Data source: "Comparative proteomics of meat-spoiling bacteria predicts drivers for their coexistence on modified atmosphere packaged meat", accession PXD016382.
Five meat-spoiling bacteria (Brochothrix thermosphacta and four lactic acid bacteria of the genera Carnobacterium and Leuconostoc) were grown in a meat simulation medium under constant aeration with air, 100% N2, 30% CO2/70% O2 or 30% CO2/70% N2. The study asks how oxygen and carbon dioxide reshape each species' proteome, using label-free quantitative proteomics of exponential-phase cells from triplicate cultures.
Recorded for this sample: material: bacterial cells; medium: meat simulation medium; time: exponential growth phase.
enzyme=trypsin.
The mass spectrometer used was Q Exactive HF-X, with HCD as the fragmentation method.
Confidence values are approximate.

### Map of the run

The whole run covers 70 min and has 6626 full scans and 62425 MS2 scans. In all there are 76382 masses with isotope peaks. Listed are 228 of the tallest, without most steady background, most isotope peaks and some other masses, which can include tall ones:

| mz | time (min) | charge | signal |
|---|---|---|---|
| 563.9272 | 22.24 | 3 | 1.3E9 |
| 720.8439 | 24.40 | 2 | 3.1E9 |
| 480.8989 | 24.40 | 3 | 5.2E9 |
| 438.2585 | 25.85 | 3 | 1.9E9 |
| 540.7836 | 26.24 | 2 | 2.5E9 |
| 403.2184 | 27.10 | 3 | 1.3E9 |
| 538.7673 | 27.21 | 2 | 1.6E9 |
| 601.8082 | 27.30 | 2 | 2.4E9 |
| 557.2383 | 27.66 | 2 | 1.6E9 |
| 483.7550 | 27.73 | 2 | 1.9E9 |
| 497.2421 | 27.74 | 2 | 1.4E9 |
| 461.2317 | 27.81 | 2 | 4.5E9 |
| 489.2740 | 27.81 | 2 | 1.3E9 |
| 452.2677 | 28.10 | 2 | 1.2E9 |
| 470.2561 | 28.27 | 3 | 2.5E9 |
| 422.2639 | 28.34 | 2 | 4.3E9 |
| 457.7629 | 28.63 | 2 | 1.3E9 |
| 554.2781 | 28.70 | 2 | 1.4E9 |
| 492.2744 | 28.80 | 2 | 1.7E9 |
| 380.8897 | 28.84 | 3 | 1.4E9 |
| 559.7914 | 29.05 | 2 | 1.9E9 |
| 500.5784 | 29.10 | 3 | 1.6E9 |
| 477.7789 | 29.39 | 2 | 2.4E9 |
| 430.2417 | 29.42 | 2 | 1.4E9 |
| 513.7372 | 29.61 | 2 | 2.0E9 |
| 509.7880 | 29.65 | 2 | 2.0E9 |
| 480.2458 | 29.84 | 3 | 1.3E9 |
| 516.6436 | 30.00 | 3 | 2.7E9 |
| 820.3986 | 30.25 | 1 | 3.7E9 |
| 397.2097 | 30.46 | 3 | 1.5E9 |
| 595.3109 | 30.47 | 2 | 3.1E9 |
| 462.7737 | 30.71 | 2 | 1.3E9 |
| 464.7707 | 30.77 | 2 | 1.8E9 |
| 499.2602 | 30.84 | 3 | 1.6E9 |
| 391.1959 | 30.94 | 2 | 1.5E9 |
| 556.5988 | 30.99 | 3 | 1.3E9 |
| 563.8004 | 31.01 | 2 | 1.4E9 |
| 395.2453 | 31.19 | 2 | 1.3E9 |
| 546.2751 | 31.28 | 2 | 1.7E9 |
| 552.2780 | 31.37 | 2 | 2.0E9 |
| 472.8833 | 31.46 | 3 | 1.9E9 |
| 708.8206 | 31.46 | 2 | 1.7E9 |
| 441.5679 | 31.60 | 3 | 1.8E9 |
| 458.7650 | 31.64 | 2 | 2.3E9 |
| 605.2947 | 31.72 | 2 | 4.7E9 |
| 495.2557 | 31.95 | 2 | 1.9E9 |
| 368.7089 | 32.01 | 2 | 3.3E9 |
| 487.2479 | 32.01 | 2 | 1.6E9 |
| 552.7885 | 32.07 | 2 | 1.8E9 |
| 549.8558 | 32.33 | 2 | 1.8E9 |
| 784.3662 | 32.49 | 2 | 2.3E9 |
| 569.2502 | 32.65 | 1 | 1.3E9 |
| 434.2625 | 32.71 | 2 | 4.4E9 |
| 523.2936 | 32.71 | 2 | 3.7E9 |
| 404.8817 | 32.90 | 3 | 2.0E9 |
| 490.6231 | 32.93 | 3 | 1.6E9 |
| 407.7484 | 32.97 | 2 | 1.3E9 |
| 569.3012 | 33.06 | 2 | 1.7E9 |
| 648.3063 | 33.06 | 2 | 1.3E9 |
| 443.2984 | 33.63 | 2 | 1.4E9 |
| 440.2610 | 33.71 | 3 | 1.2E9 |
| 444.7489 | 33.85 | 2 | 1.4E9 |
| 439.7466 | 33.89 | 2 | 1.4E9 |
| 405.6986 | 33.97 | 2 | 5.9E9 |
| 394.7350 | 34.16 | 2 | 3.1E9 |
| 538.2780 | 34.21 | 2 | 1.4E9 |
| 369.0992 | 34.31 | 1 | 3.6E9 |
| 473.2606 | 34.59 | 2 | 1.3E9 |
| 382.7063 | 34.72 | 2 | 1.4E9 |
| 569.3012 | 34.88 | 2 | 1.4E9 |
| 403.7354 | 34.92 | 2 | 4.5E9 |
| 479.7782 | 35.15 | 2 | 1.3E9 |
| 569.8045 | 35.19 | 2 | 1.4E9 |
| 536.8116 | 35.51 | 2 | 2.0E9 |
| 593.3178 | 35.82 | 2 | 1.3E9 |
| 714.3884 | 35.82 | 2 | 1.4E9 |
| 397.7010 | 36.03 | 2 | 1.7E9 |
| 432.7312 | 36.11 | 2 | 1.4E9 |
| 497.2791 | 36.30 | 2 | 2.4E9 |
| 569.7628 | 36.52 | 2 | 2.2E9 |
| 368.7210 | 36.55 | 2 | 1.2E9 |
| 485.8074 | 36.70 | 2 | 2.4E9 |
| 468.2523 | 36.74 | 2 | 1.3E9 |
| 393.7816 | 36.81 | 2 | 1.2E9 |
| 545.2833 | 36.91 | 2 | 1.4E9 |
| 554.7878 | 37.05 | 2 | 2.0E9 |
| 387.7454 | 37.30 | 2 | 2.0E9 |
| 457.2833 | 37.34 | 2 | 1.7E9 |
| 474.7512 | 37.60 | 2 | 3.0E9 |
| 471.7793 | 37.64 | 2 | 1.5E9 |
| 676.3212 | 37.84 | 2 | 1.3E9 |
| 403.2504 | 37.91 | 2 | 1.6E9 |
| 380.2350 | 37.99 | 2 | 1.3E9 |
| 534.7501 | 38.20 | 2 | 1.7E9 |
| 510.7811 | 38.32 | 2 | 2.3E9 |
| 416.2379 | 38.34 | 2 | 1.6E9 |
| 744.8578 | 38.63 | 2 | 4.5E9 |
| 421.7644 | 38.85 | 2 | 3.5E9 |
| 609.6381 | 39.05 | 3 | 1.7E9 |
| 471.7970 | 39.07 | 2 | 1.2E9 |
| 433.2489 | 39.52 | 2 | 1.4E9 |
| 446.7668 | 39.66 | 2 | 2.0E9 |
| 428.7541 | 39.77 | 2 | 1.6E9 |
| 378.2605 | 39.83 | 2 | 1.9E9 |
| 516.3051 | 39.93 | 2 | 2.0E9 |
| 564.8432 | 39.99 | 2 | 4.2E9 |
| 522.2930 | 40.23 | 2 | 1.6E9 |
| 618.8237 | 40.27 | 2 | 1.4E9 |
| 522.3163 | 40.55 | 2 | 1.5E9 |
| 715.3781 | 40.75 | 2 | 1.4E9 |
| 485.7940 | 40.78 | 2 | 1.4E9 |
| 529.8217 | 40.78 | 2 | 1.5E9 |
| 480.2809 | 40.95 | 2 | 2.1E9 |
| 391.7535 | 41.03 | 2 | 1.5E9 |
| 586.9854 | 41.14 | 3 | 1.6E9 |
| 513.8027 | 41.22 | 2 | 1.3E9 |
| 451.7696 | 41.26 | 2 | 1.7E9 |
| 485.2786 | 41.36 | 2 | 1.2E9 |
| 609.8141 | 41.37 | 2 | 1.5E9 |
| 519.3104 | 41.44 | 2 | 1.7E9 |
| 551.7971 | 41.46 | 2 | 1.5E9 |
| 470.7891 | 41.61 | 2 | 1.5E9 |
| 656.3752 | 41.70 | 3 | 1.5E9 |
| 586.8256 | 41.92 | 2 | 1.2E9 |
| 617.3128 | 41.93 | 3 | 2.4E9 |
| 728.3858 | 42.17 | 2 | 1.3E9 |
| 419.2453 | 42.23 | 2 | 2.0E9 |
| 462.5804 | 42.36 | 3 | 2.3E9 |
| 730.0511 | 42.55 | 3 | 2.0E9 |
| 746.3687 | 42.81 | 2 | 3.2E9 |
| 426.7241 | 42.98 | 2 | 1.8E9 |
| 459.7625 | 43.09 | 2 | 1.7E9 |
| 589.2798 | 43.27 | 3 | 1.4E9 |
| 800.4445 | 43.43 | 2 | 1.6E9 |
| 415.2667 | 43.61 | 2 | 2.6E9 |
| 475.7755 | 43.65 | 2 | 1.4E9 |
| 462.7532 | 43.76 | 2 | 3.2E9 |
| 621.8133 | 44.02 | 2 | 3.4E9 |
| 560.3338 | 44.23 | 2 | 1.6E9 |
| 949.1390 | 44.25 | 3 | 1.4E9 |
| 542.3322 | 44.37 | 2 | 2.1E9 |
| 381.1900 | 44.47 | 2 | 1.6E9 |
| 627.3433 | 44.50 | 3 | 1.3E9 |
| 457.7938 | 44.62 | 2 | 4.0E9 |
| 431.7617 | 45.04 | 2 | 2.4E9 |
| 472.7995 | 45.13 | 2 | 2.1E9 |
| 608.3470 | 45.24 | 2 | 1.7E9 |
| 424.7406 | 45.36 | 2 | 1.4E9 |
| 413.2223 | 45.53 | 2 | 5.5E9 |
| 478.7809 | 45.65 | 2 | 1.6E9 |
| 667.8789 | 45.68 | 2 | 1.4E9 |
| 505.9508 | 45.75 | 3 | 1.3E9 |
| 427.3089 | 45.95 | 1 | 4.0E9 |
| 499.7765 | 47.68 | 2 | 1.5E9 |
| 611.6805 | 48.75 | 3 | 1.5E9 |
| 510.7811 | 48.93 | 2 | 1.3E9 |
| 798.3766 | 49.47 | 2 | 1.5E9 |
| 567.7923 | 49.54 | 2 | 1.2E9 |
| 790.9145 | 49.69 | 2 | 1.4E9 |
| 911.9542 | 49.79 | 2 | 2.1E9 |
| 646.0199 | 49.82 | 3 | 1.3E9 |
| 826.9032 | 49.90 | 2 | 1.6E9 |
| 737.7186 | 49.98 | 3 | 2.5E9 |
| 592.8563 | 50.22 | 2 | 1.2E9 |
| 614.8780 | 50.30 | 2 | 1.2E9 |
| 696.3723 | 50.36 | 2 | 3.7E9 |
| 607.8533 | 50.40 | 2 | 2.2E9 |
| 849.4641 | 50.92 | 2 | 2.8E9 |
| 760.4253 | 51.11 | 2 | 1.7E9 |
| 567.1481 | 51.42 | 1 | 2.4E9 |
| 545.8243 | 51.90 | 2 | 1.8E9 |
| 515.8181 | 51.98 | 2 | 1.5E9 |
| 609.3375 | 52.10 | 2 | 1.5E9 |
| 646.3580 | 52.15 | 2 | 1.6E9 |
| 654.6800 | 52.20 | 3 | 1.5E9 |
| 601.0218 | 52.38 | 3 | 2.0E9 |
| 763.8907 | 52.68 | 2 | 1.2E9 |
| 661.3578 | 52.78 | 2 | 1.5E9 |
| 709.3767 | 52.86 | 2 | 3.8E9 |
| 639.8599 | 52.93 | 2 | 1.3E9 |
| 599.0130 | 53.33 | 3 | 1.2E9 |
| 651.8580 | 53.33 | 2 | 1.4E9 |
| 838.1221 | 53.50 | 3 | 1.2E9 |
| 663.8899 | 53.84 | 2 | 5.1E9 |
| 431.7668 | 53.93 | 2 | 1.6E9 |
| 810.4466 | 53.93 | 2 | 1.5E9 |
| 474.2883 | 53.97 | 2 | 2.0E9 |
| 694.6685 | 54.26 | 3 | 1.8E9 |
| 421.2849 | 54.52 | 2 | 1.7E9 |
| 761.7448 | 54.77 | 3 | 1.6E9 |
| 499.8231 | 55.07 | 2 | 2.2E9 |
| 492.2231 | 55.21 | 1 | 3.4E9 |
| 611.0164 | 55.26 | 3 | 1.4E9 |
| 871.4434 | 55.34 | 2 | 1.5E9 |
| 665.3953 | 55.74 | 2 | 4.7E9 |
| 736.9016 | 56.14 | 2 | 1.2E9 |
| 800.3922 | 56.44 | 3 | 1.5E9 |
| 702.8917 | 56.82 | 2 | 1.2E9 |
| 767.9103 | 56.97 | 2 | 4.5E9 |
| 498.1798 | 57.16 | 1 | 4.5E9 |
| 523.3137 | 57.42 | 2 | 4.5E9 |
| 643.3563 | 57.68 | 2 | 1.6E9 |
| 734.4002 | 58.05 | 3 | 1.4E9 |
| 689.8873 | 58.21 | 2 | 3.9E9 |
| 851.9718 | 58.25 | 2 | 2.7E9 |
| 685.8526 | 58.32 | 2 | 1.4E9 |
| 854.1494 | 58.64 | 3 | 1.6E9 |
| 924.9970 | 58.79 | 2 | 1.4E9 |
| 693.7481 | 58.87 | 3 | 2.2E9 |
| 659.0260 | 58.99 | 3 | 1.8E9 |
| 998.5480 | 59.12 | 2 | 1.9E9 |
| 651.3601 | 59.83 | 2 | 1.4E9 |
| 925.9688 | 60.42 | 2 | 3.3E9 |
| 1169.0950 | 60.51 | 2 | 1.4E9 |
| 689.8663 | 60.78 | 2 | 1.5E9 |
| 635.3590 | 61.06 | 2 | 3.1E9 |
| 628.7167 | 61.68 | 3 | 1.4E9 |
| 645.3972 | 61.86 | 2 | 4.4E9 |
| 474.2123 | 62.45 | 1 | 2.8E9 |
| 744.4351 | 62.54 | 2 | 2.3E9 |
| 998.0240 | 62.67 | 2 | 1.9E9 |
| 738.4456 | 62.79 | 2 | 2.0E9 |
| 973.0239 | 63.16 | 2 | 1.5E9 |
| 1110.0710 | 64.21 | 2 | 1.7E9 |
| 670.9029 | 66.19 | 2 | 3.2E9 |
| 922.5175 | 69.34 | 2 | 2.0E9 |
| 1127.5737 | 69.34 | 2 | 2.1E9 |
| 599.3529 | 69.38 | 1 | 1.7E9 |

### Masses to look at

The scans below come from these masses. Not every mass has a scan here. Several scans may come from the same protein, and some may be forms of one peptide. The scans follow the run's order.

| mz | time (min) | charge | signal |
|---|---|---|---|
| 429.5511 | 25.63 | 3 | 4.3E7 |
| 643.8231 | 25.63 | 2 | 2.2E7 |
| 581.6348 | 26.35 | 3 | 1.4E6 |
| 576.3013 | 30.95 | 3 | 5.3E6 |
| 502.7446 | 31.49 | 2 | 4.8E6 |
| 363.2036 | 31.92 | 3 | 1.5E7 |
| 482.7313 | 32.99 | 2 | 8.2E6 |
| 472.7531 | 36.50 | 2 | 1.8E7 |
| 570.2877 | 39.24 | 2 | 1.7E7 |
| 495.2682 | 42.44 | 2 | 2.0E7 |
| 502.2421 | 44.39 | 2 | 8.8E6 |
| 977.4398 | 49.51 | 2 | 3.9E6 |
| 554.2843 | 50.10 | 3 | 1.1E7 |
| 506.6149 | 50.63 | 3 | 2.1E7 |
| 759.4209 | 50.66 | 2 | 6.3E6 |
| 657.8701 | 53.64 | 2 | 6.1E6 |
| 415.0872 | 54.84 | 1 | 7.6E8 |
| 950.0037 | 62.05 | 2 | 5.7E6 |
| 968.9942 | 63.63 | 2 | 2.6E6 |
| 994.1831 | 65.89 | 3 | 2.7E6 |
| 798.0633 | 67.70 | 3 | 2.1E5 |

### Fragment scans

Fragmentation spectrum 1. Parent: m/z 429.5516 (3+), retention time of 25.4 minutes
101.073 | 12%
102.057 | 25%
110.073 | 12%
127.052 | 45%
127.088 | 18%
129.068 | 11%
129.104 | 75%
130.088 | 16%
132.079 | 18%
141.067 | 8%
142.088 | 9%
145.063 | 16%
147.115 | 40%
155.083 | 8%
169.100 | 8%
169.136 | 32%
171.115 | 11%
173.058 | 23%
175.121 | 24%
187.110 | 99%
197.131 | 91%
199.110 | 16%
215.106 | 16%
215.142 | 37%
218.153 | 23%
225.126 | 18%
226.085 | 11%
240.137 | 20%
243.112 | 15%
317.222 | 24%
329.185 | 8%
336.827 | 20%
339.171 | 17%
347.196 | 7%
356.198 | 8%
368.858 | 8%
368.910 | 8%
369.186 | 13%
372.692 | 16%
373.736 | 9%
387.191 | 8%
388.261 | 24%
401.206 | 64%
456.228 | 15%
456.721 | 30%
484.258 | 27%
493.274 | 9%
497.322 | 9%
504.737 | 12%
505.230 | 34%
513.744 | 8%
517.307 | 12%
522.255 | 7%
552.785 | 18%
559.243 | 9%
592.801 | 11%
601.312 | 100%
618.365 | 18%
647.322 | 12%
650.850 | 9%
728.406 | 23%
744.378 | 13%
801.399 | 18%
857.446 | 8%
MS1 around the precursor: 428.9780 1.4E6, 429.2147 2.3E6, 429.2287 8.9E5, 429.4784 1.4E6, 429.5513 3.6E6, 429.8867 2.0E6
Putative peptide: GDEKEPNEAGLK
Posterior probability: 0.99
From: 6-phospho-beta-glucosidase (RAK27_03110, A0AAW9K2G9)
Fragment assignments: y1 at 147.115, y3 at 317.222, y4 at 388.261, y5 at 517.307, y7 at 728.406, y8 at 857.446, y9 2+ at 493.274, y9 3+ at 329.185, b2 at 173.058, b5 at 559.243, y1-H2O at 129.104, y1-NH3 at 130.088, a2 at 145.063, imm E at 102.057
Likely co-fragmented peptide: ELNQGPYHEAK, 3+, precursor 429.21. Ions: y2 at 218.153, y3 at 347.196, y4 at 484.258, y5 at 647.322, y6 at 744.378, y7 at 801.399

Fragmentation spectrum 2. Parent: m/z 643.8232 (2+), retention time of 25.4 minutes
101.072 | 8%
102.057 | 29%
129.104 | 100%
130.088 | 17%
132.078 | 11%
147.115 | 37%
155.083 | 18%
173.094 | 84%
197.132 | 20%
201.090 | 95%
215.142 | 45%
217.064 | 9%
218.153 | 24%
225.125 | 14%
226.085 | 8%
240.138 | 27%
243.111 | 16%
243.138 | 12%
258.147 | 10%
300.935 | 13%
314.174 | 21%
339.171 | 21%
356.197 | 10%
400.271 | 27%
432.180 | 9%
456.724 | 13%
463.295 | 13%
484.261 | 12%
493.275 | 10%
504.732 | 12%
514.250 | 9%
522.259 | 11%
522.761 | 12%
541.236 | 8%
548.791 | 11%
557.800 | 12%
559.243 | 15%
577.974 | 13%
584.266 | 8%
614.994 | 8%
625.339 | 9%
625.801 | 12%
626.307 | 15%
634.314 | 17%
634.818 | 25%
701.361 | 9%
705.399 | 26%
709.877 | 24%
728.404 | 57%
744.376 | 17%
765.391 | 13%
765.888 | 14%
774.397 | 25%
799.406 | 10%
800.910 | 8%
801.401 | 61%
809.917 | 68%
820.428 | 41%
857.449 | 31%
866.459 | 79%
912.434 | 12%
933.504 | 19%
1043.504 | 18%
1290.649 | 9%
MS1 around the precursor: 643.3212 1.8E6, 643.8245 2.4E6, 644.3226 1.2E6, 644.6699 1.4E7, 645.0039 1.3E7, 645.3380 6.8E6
The same neutral mass as scan 1, in a different charge state and at about the same time. The peaks in common include scan 1's b5, y1, y7, y8 and y9 2+.
Putative peptide: GDEKEPNEAGLK
Posterior probability: 0.90
From: 6-phospho-beta-glucosidase (RAK27_03110, A0AAW9K2G9)
Fragment assignments: y1 at 147.115, y7 at 728.404, y8 at 857.449, y9 2+ at 493.275, y10 2+ at 557.800, b5 at 559.243, y1-H2O at 129.104, y1-NH3 at 130.088, y10-H2O 2+ at 548.791, b5-H2O at 541.236, p-H2O 2+ at 634.818, imm E at 102.057
Likely co-fragmented peptide: ELNQGPYHEAK, 2+, precursor 643.31. Ions: y2 at 218.153, b2 at 243.138, y4 at 484.261, y6 at 744.376, y7 at 801.401, y9 at 1043.504

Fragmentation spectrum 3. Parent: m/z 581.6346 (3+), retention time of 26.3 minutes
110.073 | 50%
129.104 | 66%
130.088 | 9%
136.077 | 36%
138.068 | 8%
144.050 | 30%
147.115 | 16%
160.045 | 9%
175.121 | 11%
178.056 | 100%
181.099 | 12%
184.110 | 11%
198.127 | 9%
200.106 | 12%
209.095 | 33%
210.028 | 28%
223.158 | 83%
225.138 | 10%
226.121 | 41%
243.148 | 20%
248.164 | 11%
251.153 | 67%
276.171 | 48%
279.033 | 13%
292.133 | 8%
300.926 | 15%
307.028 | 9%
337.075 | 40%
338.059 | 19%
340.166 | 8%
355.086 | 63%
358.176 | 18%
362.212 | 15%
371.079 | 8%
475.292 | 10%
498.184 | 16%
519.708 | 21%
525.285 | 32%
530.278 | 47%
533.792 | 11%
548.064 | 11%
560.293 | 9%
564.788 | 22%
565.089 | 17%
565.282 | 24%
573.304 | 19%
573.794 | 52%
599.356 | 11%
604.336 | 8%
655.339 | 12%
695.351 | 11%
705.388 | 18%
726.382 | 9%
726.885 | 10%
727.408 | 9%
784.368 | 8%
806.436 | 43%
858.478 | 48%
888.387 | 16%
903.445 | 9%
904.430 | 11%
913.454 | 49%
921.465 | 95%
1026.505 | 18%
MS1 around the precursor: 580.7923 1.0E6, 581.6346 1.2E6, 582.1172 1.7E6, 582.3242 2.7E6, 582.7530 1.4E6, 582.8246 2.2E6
Putative peptide: YQAAHHQLVASAM(ox)ATK
Posterior probability: 0.90
From: 6-phospho-beta-glucosidase (RAK27_03110, A0AAW9K2G9)
Fragment assignments: y1 at 147.115, y2 at 248.164, y7 at 695.351, y12 2+ at 655.339, y14 2+ at 726.382, b2 at 292.133, b10 2+ at 560.293, y1-H2O at 129.104, y1-NH3 at 130.088, imm H at 110.073, imm Y at 136.077, y14 2+ isotope at 726.885

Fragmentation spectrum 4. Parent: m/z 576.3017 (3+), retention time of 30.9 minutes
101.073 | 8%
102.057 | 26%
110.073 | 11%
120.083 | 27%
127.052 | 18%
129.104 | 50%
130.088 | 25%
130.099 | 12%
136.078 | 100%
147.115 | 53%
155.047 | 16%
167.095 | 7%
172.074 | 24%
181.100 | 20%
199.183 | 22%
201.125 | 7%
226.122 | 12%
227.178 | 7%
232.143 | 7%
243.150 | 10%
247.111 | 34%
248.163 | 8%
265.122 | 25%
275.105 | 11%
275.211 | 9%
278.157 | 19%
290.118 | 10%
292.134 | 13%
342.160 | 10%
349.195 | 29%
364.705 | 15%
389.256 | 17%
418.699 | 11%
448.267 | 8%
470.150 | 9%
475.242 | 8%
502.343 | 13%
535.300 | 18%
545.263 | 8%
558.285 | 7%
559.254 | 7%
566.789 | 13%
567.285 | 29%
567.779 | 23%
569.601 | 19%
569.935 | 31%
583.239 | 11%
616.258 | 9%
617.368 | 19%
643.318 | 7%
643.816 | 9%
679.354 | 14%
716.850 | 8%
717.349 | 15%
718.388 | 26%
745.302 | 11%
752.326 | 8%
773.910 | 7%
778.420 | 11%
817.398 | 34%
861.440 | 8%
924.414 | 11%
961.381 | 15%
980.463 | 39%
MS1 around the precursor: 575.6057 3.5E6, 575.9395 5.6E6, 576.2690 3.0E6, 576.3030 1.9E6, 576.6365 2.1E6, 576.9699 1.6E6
Against scan 3, the neutral mass is about 16.00 Da lighter. Shared peaks include scan 3's b2, y1 and y2. Shifted by that mass, divided by the ion's charge: that scan's y7 to 679.354, y14 2+ to 718.388.
Putative peptide: YQAAHHQLVASAMATK
Posterior probability: 0.90
From: 6-phospho-beta-glucosidase (RAK27_03110, A0AAW9K2G9)
Fragment assignments: y1 at 147.115, y2 at 248.163, y7 at 679.354, y8 at 778.420, y14 2+ at 718.388, b2 at 292.134, b7 2+ at 418.699, b8 2+ at 475.242, y1-H2O at 129.104, y1-NH3 at 130.088, y15-NH3 2+ at 773.910, b2-NH3 at 275.105, imm Q at 101.073, imm H at 110.073, imm Y at 136.078

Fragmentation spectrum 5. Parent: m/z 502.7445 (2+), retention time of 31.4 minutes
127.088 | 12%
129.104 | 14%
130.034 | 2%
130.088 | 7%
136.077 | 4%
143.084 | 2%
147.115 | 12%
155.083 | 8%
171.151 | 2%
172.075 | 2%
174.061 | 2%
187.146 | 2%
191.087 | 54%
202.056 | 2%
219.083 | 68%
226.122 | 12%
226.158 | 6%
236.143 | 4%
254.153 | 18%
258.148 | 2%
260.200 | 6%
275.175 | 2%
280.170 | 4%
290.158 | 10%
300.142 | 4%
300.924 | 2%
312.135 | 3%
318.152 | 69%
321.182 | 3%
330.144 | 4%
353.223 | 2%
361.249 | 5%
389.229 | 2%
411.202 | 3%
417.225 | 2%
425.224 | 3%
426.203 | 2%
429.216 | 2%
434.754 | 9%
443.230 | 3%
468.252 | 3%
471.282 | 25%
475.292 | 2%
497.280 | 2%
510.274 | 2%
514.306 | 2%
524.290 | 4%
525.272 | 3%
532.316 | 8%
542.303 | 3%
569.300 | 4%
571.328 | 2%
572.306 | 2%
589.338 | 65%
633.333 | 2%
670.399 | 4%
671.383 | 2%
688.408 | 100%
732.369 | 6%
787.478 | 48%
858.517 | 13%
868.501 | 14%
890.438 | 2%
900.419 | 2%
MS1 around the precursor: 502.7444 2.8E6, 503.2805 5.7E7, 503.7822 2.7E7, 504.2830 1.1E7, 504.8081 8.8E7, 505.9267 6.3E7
Putative peptide: NGTYTFSSK
Posterior probability: 0.90
From: DUF956 family protein (RAK27_14630, A0AAW9K5N5)
Fragment assignments: y1 at 147.115, y3 at 321.182, y4 at 468.252, y5 at 569.300, y6 at 732.369, y8 at 890.438, b2 at 172.075, y1-H2O at 129.104, y1-NH3 at 130.088, imm Y at 136.077

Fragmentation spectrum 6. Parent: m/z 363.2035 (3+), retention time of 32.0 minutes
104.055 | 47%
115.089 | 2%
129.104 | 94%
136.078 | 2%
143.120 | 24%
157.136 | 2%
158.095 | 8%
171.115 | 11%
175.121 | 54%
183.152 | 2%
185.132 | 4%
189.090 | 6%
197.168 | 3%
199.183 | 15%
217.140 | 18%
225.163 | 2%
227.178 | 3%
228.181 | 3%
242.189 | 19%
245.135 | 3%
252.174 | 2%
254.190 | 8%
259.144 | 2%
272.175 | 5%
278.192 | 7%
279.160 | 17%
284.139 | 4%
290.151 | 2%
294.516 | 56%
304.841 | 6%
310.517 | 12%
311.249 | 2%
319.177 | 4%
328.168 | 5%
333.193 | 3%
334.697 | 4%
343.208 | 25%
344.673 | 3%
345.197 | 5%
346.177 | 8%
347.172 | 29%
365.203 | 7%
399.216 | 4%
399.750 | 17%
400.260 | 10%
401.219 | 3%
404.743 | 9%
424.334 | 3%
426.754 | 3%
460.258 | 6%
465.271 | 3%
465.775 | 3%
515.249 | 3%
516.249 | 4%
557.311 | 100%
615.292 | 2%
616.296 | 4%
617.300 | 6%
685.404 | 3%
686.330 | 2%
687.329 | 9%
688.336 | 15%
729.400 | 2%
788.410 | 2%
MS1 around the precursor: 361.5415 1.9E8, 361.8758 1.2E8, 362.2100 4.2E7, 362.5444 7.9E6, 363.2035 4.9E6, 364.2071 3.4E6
Putative peptide: not identified

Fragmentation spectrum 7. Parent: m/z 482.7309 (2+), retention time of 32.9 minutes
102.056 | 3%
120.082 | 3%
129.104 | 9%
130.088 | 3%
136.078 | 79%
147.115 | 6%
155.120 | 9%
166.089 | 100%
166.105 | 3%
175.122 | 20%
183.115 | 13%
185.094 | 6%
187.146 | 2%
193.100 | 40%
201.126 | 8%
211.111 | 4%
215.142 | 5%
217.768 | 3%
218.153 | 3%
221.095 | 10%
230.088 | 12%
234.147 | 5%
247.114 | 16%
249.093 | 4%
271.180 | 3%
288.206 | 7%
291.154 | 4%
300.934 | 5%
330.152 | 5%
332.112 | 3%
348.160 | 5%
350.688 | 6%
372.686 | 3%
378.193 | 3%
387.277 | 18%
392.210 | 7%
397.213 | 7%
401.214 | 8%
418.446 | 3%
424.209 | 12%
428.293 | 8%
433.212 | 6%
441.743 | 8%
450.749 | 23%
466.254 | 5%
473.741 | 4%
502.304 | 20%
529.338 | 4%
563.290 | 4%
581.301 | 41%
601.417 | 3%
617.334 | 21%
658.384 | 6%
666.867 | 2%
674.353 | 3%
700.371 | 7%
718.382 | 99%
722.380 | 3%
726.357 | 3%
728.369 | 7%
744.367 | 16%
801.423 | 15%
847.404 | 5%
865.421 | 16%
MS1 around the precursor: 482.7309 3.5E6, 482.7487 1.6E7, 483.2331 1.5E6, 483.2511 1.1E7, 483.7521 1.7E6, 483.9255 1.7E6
Putative peptide: GYYPSYSK
Posterior probability: 0.98
From: 6-phospho-beta-glucosidase (RAK27_03110, A0AAW9K2G9)
Fragment assignments: y1 at 147.115, y2 at 234.147, y3 at 397.213, y5 at 581.301, y5 2+ at 291.154, y6 at 744.367, y6 2+ at 372.686, b2 at 221.095, y1-H2O at 129.104, y1-NH3 at 130.088, y5-H2O at 563.290, y6-H2O at 726.357, a2 at 193.100, internal YPS at 348.160, imm Y at 136.078
Likely co-fragmented peptide: VM(ox)TDDVIR, 2+, precursor 482.75. Ions: y1 at 175.122, b2 at 247.114, y2 at 288.206, y3 at 387.277, y4 at 502.304, y5 at 617.334, y6 at 718.382, y7 at 865.421

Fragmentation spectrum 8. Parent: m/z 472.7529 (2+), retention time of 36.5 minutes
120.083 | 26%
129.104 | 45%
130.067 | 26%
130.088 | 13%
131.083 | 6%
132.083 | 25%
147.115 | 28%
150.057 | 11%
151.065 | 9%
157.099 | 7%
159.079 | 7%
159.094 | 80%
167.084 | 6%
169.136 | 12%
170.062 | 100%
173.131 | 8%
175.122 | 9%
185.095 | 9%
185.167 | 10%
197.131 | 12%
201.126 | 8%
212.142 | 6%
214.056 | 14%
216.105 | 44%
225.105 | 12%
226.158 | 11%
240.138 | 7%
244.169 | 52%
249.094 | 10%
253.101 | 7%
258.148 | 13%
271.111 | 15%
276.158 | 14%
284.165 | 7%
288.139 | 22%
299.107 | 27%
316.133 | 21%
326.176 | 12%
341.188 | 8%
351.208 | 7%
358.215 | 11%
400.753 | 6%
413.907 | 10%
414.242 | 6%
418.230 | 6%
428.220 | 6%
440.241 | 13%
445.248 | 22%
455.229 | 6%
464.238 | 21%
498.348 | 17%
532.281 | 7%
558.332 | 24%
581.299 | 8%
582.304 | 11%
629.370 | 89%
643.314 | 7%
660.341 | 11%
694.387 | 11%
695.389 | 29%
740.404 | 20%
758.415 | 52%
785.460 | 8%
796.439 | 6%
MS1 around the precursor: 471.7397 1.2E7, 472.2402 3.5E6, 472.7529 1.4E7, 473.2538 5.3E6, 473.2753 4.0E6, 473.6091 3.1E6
Putative peptide: WEALSNPK
Posterior probability: 0.99
From: 6-phospho-beta-glucosidase (RAK27_03110, A0AAW9K2G9)
Fragment assignments: y1 at 147.115, y2 at 244.169, y3 at 358.215, y4 at 445.248, y5 at 558.332, y6 at 629.370, y7 at 758.415, b2 at 316.133, y1-H2O at 129.104, y1-NH3 at 130.088, y2-H2O at 226.158, y3-NH3 at 341.188, y4-NH3 at 428.220, y7-H2O at 740.404, a2 at 288.139, p-NH3 2+ at 464.238, imm W at 159.094

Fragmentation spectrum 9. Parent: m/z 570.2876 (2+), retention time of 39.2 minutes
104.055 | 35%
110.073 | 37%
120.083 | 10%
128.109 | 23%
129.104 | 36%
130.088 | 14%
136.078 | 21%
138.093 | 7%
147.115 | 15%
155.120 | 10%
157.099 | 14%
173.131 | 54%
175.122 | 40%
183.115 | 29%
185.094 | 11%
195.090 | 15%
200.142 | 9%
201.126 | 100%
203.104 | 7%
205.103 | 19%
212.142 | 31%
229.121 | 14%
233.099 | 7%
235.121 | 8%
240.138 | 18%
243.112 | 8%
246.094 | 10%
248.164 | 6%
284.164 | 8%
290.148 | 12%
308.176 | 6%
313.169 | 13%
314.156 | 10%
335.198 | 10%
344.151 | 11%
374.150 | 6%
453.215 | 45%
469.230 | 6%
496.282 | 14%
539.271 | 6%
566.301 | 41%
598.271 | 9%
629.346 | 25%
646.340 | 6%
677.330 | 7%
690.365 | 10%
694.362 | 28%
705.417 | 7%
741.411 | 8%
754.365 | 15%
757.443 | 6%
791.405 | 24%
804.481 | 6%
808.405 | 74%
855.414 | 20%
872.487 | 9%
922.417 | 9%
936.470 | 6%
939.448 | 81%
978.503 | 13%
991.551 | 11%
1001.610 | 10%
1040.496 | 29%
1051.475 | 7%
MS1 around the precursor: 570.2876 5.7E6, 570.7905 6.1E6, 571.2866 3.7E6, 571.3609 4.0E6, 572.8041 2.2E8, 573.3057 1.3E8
Putative peptide: VTMNQIYDR
Posterior probability: 0.99
From: 6-phospho-beta-glucosidase (RAK27_03110, A0AAW9K2G9)
Fragment assignments: y1 at 175.122, y2 at 290.148, y3 at 453.215, y4 at 566.301, y5 at 694.362, y6 at 808.405, y7 at 939.448, y8 at 1040.496, b2 at 201.126, y5-NH3 at 677.330, y7-NH3 at 922.417, b2-H2O at 183.115, b3-H2O at 314.156, a2 at 173.131, internal TM-CO at 205.103, internal TM at 233.099, internal NQ at 243.112, internal MN at 246.094, imm M at 104.055, imm Y at 136.078
Likely co-fragmented peptide: HGIQLGVVSTK, 2+, precursor 569.84. Ions: y1 at 147.115, b2 at 195.090, y2 at 248.164, b3 at 308.176, y3 at 335.198, b7 at 705.417, b8 at 804.481, y10 at 1001.610

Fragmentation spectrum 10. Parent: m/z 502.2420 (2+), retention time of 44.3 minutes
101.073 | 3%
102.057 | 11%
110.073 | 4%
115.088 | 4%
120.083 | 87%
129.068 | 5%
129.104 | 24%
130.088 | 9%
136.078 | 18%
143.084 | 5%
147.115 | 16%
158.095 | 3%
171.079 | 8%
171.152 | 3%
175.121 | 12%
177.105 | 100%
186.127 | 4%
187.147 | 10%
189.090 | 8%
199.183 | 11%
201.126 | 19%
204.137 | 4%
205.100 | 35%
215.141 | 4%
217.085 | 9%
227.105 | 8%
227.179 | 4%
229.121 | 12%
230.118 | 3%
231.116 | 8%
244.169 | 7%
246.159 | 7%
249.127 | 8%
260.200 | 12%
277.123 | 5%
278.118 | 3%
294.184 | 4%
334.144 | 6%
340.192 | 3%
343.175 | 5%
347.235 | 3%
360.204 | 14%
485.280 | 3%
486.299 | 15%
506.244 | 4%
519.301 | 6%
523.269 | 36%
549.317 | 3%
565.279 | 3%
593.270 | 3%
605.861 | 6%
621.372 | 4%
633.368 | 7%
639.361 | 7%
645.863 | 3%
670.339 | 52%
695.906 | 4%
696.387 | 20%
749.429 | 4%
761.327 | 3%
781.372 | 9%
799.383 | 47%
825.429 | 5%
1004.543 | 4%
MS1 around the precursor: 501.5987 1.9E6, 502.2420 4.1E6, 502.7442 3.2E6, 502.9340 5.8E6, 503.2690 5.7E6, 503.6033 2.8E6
Putative peptide: GFEFYNAR
Posterior probability: 0.99
From: DUF956 family protein (RAK27_14630, A0AAW9K5N5)
Fragment assignments: y1 at 175.121, y2 at 246.159, y3 at 360.204, y4 at 523.269, y5 at 670.339, y6 at 799.383, b2 at 205.100, b3 at 334.144, y1-NH3 at 158.095, y3-NH3 at 343.175, y4-NH3 at 506.244, y6-H2O at 781.372, a2 at 177.105, internal FE-CO at 249.127, internal FE at 277.123, internal YN at 278.118, imm E at 102.057, imm F at 120.083, imm Y at 136.078

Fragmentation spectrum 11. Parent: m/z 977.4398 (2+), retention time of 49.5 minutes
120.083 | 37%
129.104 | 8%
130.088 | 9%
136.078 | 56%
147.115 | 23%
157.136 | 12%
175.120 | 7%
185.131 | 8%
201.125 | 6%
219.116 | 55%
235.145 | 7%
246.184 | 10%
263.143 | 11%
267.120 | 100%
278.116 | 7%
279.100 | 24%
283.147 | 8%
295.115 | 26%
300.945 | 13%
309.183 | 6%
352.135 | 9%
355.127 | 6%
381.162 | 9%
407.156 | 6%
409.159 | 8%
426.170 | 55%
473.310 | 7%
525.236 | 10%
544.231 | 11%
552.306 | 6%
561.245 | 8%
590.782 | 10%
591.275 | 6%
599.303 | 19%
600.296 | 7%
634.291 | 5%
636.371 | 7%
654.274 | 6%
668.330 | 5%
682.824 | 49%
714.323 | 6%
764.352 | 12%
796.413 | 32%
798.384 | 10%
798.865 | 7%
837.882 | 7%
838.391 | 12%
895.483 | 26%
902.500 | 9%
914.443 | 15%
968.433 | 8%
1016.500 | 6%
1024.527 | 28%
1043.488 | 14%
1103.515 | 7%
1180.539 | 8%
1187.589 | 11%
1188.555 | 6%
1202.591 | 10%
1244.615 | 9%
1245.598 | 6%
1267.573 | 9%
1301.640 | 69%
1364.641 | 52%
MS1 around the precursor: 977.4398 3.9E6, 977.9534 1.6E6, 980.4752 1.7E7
Putative peptide: YDFYPSHESIDFYNR picked at isotope +1
Posterior probability: 0.99
From: 6-phospho-beta-glucosidase (RAK27_03110, A0AAW9K2G9)
Fragment assignments: y1 at 175.120, y4 at 599.303, y5 at 714.323, y7 at 914.443, y8 at 1043.488, y9 at 1180.539, y9 2+ at 590.782, y10 at 1267.573, y10 2+ at 634.291, y11 at 1364.641, y11 2+ at 682.824, y12 2+ at 764.352, y13 2+ at 837.882, b2 at 279.100, b3 at 426.170, p-NH3 2+ at 968.433, imm F at 120.083, imm Y at 136.078, y13 2+ isotope at 838.391

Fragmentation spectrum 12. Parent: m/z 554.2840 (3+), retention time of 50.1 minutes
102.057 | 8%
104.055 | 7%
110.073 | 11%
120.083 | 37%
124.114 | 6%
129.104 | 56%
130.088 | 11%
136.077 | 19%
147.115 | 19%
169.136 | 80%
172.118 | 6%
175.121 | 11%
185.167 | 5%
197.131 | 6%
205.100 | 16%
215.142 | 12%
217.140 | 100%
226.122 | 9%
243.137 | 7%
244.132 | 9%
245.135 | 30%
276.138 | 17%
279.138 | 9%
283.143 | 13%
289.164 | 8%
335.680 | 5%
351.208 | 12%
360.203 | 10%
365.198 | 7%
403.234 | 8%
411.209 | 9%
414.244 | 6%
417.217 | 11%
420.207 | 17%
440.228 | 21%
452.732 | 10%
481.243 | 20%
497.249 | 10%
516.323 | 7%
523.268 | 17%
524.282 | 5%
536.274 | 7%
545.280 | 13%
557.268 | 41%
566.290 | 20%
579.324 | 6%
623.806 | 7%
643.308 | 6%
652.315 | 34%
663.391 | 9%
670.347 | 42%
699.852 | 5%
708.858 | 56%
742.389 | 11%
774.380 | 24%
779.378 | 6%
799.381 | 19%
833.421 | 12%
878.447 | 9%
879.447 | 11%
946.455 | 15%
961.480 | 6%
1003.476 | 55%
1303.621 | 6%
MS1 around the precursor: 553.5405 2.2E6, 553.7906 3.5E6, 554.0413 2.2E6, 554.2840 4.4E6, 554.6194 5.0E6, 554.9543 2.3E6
Against scan 10, this peptide measures about 657.36 Da heavier. Recurring here: scan 10's y1, y3, y4 and y6.
Putative peptide: IMIGDKGFEFYNAR
Posterior probability: 0.99
From: DUF956 family protein (RAK27_14630, A0AAW9K5N5)
Fragment assignments: y1 at 175.121, y3 at 360.203, y4 at 523.268, y6 at 799.381, y7 at 946.455, y8 at 1003.476, y9 2+ at 566.290, y10 2+ at 623.806, y11 at 1303.621, y11 2+ at 652.315, y12 2+ at 708.858, y13 2+ at 774.380, b2 at 245.135, y11-H2O 2+ at 643.308, y12-H2O 2+ at 699.852, a2 at 217.140, internal GF at 205.100, internal DK at 244.132, imm E at 102.057, imm M at 104.055, imm F at 120.083, imm Y at 136.077
Likely co-fragmented peptide: LGEHNIDVLEGNEQFINAAK, 4+, precursor 553.54. Ions: y1 at 147.115, y4 at 403.234, y5 at 516.323, y6 at 663.391, b7 at 779.378, b8 at 878.447

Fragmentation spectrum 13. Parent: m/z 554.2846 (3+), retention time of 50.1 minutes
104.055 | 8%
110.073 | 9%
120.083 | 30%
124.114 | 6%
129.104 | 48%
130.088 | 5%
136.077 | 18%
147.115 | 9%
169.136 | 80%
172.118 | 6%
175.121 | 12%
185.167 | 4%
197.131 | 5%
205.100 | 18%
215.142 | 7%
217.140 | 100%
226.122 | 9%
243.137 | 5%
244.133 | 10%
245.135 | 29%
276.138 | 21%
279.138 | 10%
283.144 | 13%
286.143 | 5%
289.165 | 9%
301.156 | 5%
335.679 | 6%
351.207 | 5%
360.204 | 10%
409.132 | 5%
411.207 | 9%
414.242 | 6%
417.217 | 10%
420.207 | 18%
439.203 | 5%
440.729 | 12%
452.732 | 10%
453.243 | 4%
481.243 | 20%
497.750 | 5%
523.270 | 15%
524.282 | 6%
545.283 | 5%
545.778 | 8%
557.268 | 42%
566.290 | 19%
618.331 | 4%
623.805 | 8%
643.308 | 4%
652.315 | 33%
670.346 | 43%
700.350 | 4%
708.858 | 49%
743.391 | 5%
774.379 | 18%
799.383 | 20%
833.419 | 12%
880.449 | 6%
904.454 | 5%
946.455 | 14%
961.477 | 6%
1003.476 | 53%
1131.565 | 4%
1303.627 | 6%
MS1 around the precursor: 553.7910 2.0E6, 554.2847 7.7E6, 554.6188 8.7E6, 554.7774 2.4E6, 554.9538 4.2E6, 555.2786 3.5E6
Same precursor as scan 12 and at about the same time. The peaks in common include that scan's y7, y8, y9 2+, y10 2+, y11, y11 2+, y12 2+ and y13 2+.
Putative peptide: IMIGDKGFEFYNAR
Posterior probability: 0.99
From: DUF956 family protein (RAK27_14630, A0AAW9K5N5)
Fragment assignments: y1 at 175.121, y3 at 360.204, y4 at 523.270, y5 at 670.346, y6 at 799.383, y7 at 946.455, y8 at 1003.476, y9 at 1131.565, y9 2+ at 566.290, y10 2+ at 623.805, y11 at 1303.627, y11 2+ at 652.315, y12 2+ at 708.858, y13 2+ at 774.379, b2 at 245.135, y11-H2O 2+ at 643.308, y12-NH3 2+ at 700.350, a2 at 217.140, internal GF at 205.100, internal DK at 244.133, internal IGD at 286.143, internal GDK at 301.156, internal IGDK at 414.242, imm M at 104.055, imm F at 120.083, imm Y at 136.077

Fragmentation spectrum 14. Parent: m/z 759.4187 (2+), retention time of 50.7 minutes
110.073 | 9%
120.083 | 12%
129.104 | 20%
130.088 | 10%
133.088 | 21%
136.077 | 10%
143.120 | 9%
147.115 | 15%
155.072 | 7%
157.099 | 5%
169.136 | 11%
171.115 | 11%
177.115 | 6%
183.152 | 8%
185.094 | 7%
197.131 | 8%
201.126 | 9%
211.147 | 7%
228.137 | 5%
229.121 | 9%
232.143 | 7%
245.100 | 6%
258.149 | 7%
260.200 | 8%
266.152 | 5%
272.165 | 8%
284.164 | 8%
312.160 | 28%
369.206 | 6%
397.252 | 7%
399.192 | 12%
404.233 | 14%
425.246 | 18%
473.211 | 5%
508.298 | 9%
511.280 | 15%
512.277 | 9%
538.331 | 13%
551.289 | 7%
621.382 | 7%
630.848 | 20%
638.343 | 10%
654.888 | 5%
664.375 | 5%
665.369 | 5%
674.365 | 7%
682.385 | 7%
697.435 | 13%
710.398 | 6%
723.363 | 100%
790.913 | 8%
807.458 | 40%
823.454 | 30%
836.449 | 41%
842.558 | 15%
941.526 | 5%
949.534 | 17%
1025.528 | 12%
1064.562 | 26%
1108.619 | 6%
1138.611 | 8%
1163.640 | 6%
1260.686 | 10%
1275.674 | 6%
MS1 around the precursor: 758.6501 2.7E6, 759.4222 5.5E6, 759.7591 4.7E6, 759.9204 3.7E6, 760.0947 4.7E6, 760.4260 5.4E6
Putative peptide: GLSPVDILPDAAHGR
Posterior probability: 0.99
From: 6-phospho-beta-glucosidase (RAK27_03110, A0AAW9K2G9)
Fragment assignments: y2 at 232.143, y3 at 369.206, y5 at 511.280, y7 at 723.363, y8 at 836.449, y9 at 949.534, y10 at 1064.562, y11 at 1163.640, y12 at 1260.686, y12 2+ at 630.848, y13 2+ at 674.365, b2 at 171.115, b3 at 258.149, b7 at 682.385, b6-H2O at 551.289, b7-H2O at 664.375, a2 at 143.120, internal SPV-H2O at 266.152, internal SPV at 284.164, internal PVD at 312.160, internal LSPV at 397.252, internal SPVD at 399.192, internal PVDI at 425.246, internal PVDIL at 538.331, imm H at 110.073
Likely co-fragmented peptide: KNLIEVPM(ox)VESTIPHEVIGR, 3+, precursor 759.76. Ions: b6 at 697.435, y7 at 807.458, b8 at 941.526, y10 at 1108.619

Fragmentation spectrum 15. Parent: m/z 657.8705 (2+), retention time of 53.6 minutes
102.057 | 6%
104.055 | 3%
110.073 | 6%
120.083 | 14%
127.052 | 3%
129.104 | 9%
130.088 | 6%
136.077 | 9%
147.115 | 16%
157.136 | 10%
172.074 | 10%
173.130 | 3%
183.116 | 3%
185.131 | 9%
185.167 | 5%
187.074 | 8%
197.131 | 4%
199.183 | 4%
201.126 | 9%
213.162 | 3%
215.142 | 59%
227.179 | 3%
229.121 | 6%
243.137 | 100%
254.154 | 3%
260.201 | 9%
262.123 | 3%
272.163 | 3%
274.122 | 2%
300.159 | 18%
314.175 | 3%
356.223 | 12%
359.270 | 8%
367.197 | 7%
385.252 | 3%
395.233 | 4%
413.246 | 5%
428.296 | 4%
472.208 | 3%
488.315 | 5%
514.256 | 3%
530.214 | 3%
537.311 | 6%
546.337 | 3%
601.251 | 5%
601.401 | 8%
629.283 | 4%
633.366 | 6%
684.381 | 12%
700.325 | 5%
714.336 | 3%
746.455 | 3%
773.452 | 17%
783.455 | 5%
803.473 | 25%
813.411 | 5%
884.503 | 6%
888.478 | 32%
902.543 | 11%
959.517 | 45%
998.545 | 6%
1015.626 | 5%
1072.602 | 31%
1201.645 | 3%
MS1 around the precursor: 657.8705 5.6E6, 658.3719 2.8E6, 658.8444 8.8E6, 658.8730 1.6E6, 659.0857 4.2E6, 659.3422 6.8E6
Putative peptide: LEIADGDLEVLK
Posterior probability: 0.99
From: 6-phospho-beta-glucosidase (RAK27_03110, A0AAW9K2G9)
Fragment assignments: y1 at 147.115, y2 at 260.201, y3 at 359.270, y4 at 488.315, y5 at 601.401, y7 at 773.452, y8 at 888.478, y9 at 959.517, y10 at 1072.602, y11 at 1201.645, b2 at 243.137, b3 at 356.223, b7 at 714.336, y1-H2O at 129.104, y1-NH3 at 130.088, a2 at 215.142, internal IA-CO at 157.136, internal IA at 185.131, internal VL-CO at 185.167, internal AD at 187.074, internal DL-CO at 201.126, internal VL at 213.162, internal DL at 229.121, internal IAD at 300.159, internal EIA at 314.175, imm E at 102.057
Likely co-fragmented peptide: GNFNTVFGIGYK, 2+, precursor 658.84. Ions: b2 at 172.074, y5 at 537.311, y6 at 684.381, y7 at 783.455, y8 at 884.503, y9 at 998.545

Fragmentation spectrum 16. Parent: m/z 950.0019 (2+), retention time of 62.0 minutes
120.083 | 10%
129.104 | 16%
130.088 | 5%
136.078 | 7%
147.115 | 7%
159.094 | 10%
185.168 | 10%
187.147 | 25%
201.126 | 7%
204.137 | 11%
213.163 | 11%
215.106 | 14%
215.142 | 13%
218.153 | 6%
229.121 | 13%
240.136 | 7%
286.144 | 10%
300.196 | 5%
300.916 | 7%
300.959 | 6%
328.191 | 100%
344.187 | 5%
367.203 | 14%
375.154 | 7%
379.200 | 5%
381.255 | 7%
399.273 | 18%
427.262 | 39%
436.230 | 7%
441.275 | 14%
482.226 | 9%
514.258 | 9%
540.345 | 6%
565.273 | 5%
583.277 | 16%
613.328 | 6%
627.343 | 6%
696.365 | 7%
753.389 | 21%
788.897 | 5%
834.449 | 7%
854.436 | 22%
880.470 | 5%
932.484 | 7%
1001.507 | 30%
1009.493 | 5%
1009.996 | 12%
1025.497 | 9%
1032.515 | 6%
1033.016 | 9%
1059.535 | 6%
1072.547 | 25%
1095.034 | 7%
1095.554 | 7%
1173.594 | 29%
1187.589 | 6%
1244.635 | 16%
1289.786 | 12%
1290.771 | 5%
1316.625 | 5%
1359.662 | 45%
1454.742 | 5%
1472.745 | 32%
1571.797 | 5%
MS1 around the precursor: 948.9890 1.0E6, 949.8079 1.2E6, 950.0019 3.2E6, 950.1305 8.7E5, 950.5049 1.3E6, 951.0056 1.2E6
Putative peptide: VDLVIDATAFTGLTDYGK
Posterior probability: 0.99
From: DUF956 family protein (RAK27_14630, A0AAW9K5N5)
Fragment assignments: y1 at 147.115, y2 at 204.137, y3 at 367.203, y4 at 482.226, y5 at 583.277, y6 at 696.365, y7 at 753.389, y8 at 854.436, y9 at 1001.507, y10 at 1072.547, y11 at 1173.594, y12 at 1244.635, y13 at 1359.662, y14 at 1472.745, b2 at 215.106, b3 at 328.191, b4 at 427.262, b5 at 540.345, y1-H2O at 129.104, y1-NH3 at 130.088, y5-H2O at 565.273, y14-H2O at 1454.742, y16-NH3 2+ at 834.449, a3 at 300.196, internal LV-CO at 185.168, internal LT-CO at 187.147, internal DL-CO at 201.126, internal LV at 213.163, internal LT at 215.142, internal DL at 229.121, internal DLVI at 441.275, imm F at 120.083, imm Y at 136.078

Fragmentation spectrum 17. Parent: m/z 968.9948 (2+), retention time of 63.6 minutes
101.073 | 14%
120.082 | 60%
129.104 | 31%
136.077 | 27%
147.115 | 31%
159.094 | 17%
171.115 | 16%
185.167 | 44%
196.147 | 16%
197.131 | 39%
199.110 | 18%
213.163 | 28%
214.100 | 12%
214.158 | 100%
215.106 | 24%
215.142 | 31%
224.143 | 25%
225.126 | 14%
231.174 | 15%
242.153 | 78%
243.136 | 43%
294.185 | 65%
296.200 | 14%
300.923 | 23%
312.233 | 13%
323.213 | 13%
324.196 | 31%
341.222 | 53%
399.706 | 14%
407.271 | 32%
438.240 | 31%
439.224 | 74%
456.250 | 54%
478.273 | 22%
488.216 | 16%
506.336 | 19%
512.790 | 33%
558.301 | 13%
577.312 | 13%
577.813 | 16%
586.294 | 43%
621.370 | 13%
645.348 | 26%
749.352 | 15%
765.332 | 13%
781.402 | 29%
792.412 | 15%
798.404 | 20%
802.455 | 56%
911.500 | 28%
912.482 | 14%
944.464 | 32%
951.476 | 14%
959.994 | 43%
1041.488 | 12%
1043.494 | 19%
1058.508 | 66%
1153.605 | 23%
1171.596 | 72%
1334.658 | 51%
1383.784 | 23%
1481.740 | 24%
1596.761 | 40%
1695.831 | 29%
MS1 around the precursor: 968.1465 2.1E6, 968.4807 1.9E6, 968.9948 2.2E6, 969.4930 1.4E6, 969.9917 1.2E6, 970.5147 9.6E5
Putative peptide: QLVDFYLNYC(cam)DVIFK
Posterior probability: 0.99
From: 6-phospho-beta-glucosidase (RAK27_03110, A0AAW9K2G9)
Fragment assignments: y1 at 147.115, y2 at 294.185, y3 at 407.271, y4 at 506.336, y5 at 621.370, y6 at 781.402, y7 at 944.464, y8 at 1058.508, y9 at 1171.596, y10 at 1334.658, y11 at 1481.740, y12 at 1596.761, y13 at 1695.831, b2 at 242.153, b3 at 341.222, b4 at 456.250, y1-H2O at 129.104, y8-NH3 at 1041.488, b2-H2O at 224.143, b2-NH3 at 225.126, b3-H2O at 323.213, b3-NH3 at 324.196, b4-H2O at 438.240, b4-NH3 at 439.224, a1 at 101.073, a2 at 214.158, p-H2O 2+ at 959.994, internal LV-CO at 185.167, internal LV at 213.163, internal VD at 215.106, imm F at 120.082, imm Y at 136.077

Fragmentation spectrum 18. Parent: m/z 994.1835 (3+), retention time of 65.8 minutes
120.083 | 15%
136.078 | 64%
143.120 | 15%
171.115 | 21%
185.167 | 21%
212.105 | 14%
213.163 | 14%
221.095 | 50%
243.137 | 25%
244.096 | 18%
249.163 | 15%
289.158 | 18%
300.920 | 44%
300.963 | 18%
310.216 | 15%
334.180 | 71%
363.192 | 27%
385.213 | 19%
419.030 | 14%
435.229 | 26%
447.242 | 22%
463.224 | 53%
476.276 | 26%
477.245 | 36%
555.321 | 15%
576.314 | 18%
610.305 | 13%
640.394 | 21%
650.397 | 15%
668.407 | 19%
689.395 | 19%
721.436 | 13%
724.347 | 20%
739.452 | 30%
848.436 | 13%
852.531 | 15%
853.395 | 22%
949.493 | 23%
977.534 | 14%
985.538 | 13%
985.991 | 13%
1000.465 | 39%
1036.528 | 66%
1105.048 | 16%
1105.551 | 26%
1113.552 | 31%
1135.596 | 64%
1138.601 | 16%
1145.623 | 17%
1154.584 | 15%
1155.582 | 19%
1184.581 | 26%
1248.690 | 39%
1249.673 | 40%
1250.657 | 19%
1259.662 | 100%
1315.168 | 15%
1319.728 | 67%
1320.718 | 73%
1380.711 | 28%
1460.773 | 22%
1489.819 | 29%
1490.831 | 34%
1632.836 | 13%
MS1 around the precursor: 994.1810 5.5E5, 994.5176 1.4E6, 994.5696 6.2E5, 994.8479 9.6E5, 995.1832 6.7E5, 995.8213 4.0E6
Putative peptide: YGIEPLVTINHFDTPVALFENYGGWK
Posterior probability: 0.99
From: 6-phospho-beta-glucosidase (RAK27_03110, A0AAW9K2G9)
Fragment assignments: y4 at 447.242, y5 at 610.305, y6 at 724.347, y7 at 853.395, y8 at 1000.465, y9 at 1113.552, y10 at 1184.581, y12 at 1380.711, y19 2+ at 1105.048, y20 2+ at 1154.584, y22 2+ at 1259.662, b2 at 221.095, b3 at 334.180, b4 at 463.224, y22-H2O 2+ at 1250.657, y23-H2O 2+ at 1315.168, a4 at 435.229, internal PLV at 310.216, imm F at 120.083, imm Y at 136.078, y19 2+ isotope at 1105.551

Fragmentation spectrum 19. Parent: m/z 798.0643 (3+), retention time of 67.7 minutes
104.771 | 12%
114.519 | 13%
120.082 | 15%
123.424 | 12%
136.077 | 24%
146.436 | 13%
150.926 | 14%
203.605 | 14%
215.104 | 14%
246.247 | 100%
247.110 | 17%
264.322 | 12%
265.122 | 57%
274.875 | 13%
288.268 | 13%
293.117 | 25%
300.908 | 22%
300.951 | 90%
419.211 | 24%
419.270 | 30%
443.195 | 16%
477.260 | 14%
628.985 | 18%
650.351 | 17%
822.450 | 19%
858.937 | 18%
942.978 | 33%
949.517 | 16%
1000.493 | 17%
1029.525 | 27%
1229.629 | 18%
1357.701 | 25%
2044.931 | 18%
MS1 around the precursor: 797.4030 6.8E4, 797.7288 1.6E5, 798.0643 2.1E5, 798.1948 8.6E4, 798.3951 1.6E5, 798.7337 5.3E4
Putative peptide: EYVDPADMIQSLSFFDVMKR picked at isotope +1
Posterior probability: 0.90
From: DUF956 family protein (RAK27_14630, A0AAW9K5N5)
Fragment assignments: y8 at 1029.525, y11 at 1357.701, y14 2+ at 858.937, y16 2+ at 942.978, y17 2+ at 1000.493, b2 at 293.117, a2 at 265.122, imm F at 120.082, imm Y at 136.077

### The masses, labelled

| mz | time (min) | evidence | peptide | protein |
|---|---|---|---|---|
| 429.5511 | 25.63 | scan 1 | GDEKEPNEAGLK | 6-phospho-beta-glucosidase (A0AAW9K2G9) |
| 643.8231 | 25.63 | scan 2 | GDEKEPNEAGLK | 6-phospho-beta-glucosidase (A0AAW9K2G9) |
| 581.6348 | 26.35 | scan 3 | YQAAHHQLVASAM(ox)ATK | 6-phospho-beta-glucosidase (A0AAW9K2G9) |
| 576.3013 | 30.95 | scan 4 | YQAAHHQLVASAMATK | 6-phospho-beta-glucosidase (A0AAW9K2G9) |
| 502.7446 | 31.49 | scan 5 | NGTYTFSSK | DUF956 family protein (A0AAW9K5N5) |
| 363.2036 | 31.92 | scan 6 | unlabelled | - |
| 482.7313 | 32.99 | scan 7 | GYYPSYSK | 6-phospho-beta-glucosidase (A0AAW9K2G9) |
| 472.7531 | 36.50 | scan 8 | WEALSNPK | 6-phospho-beta-glucosidase (A0AAW9K2G9) |
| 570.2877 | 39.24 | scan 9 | VTMNQIYDR | 6-phospho-beta-glucosidase (A0AAW9K2G9) |
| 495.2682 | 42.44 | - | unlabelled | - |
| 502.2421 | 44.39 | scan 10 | GFEFYNAR | DUF956 family protein (A0AAW9K5N5) |
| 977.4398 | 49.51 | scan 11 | YDFYPSHESIDFYNR picked at isotope +1 | 6-phospho-beta-glucosidase (A0AAW9K2G9) |
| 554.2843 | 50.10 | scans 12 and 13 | IMIGDKGFEFYNAR | DUF956 family protein (A0AAW9K5N5) |
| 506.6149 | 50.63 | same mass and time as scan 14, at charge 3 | GLSPVDILPDAAHGR | 6-phospho-beta-glucosidase (A0AAW9K2G9) |
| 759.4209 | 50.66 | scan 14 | GLSPVDILPDAAHGR | 6-phospho-beta-glucosidase (A0AAW9K2G9) |
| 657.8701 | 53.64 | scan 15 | LEIADGDLEVLK | 6-phospho-beta-glucosidase (A0AAW9K2G9) |
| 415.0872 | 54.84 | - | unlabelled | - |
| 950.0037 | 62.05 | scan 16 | VDLVIDATAFTGLTDYGK | DUF956 family protein (A0AAW9K5N5) |
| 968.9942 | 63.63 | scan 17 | QLVDFYLNYC(cam)DVIFK | 6-phospho-beta-glucosidase (A0AAW9K2G9) |
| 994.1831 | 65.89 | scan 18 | YGIEPLVTINHFDTPVALFENYGGWK | 6-phospho-beta-glucosidase (A0AAW9K2G9) |
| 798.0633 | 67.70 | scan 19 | EYVDPADMIQSLSFFDVMKR picked at isotope +1 | DUF956 family protein (A0AAW9K5N5) |

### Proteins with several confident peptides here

- Scans 1, 2, 3, 4, 7, 8, 9, 11, 14, 15, 17 and 18: 10 peptides of 6-phospho-beta-glucosidase (RAK27_03110, A0AAW9K2G9). These scans cover residues 32-54, 61-75, 104-115, 127-152, 155-169, 210-225, 275-282, 292-303 and 359-367 of its 478 residues.
- Scans 5, 10, 12, 13, 16 and 19: 5 peptides of DUF956 family protein (RAK27_14630, A0AAW9K5N5). These scans cover residues 9-40, 77-85 and 96-115 of its 126 residues.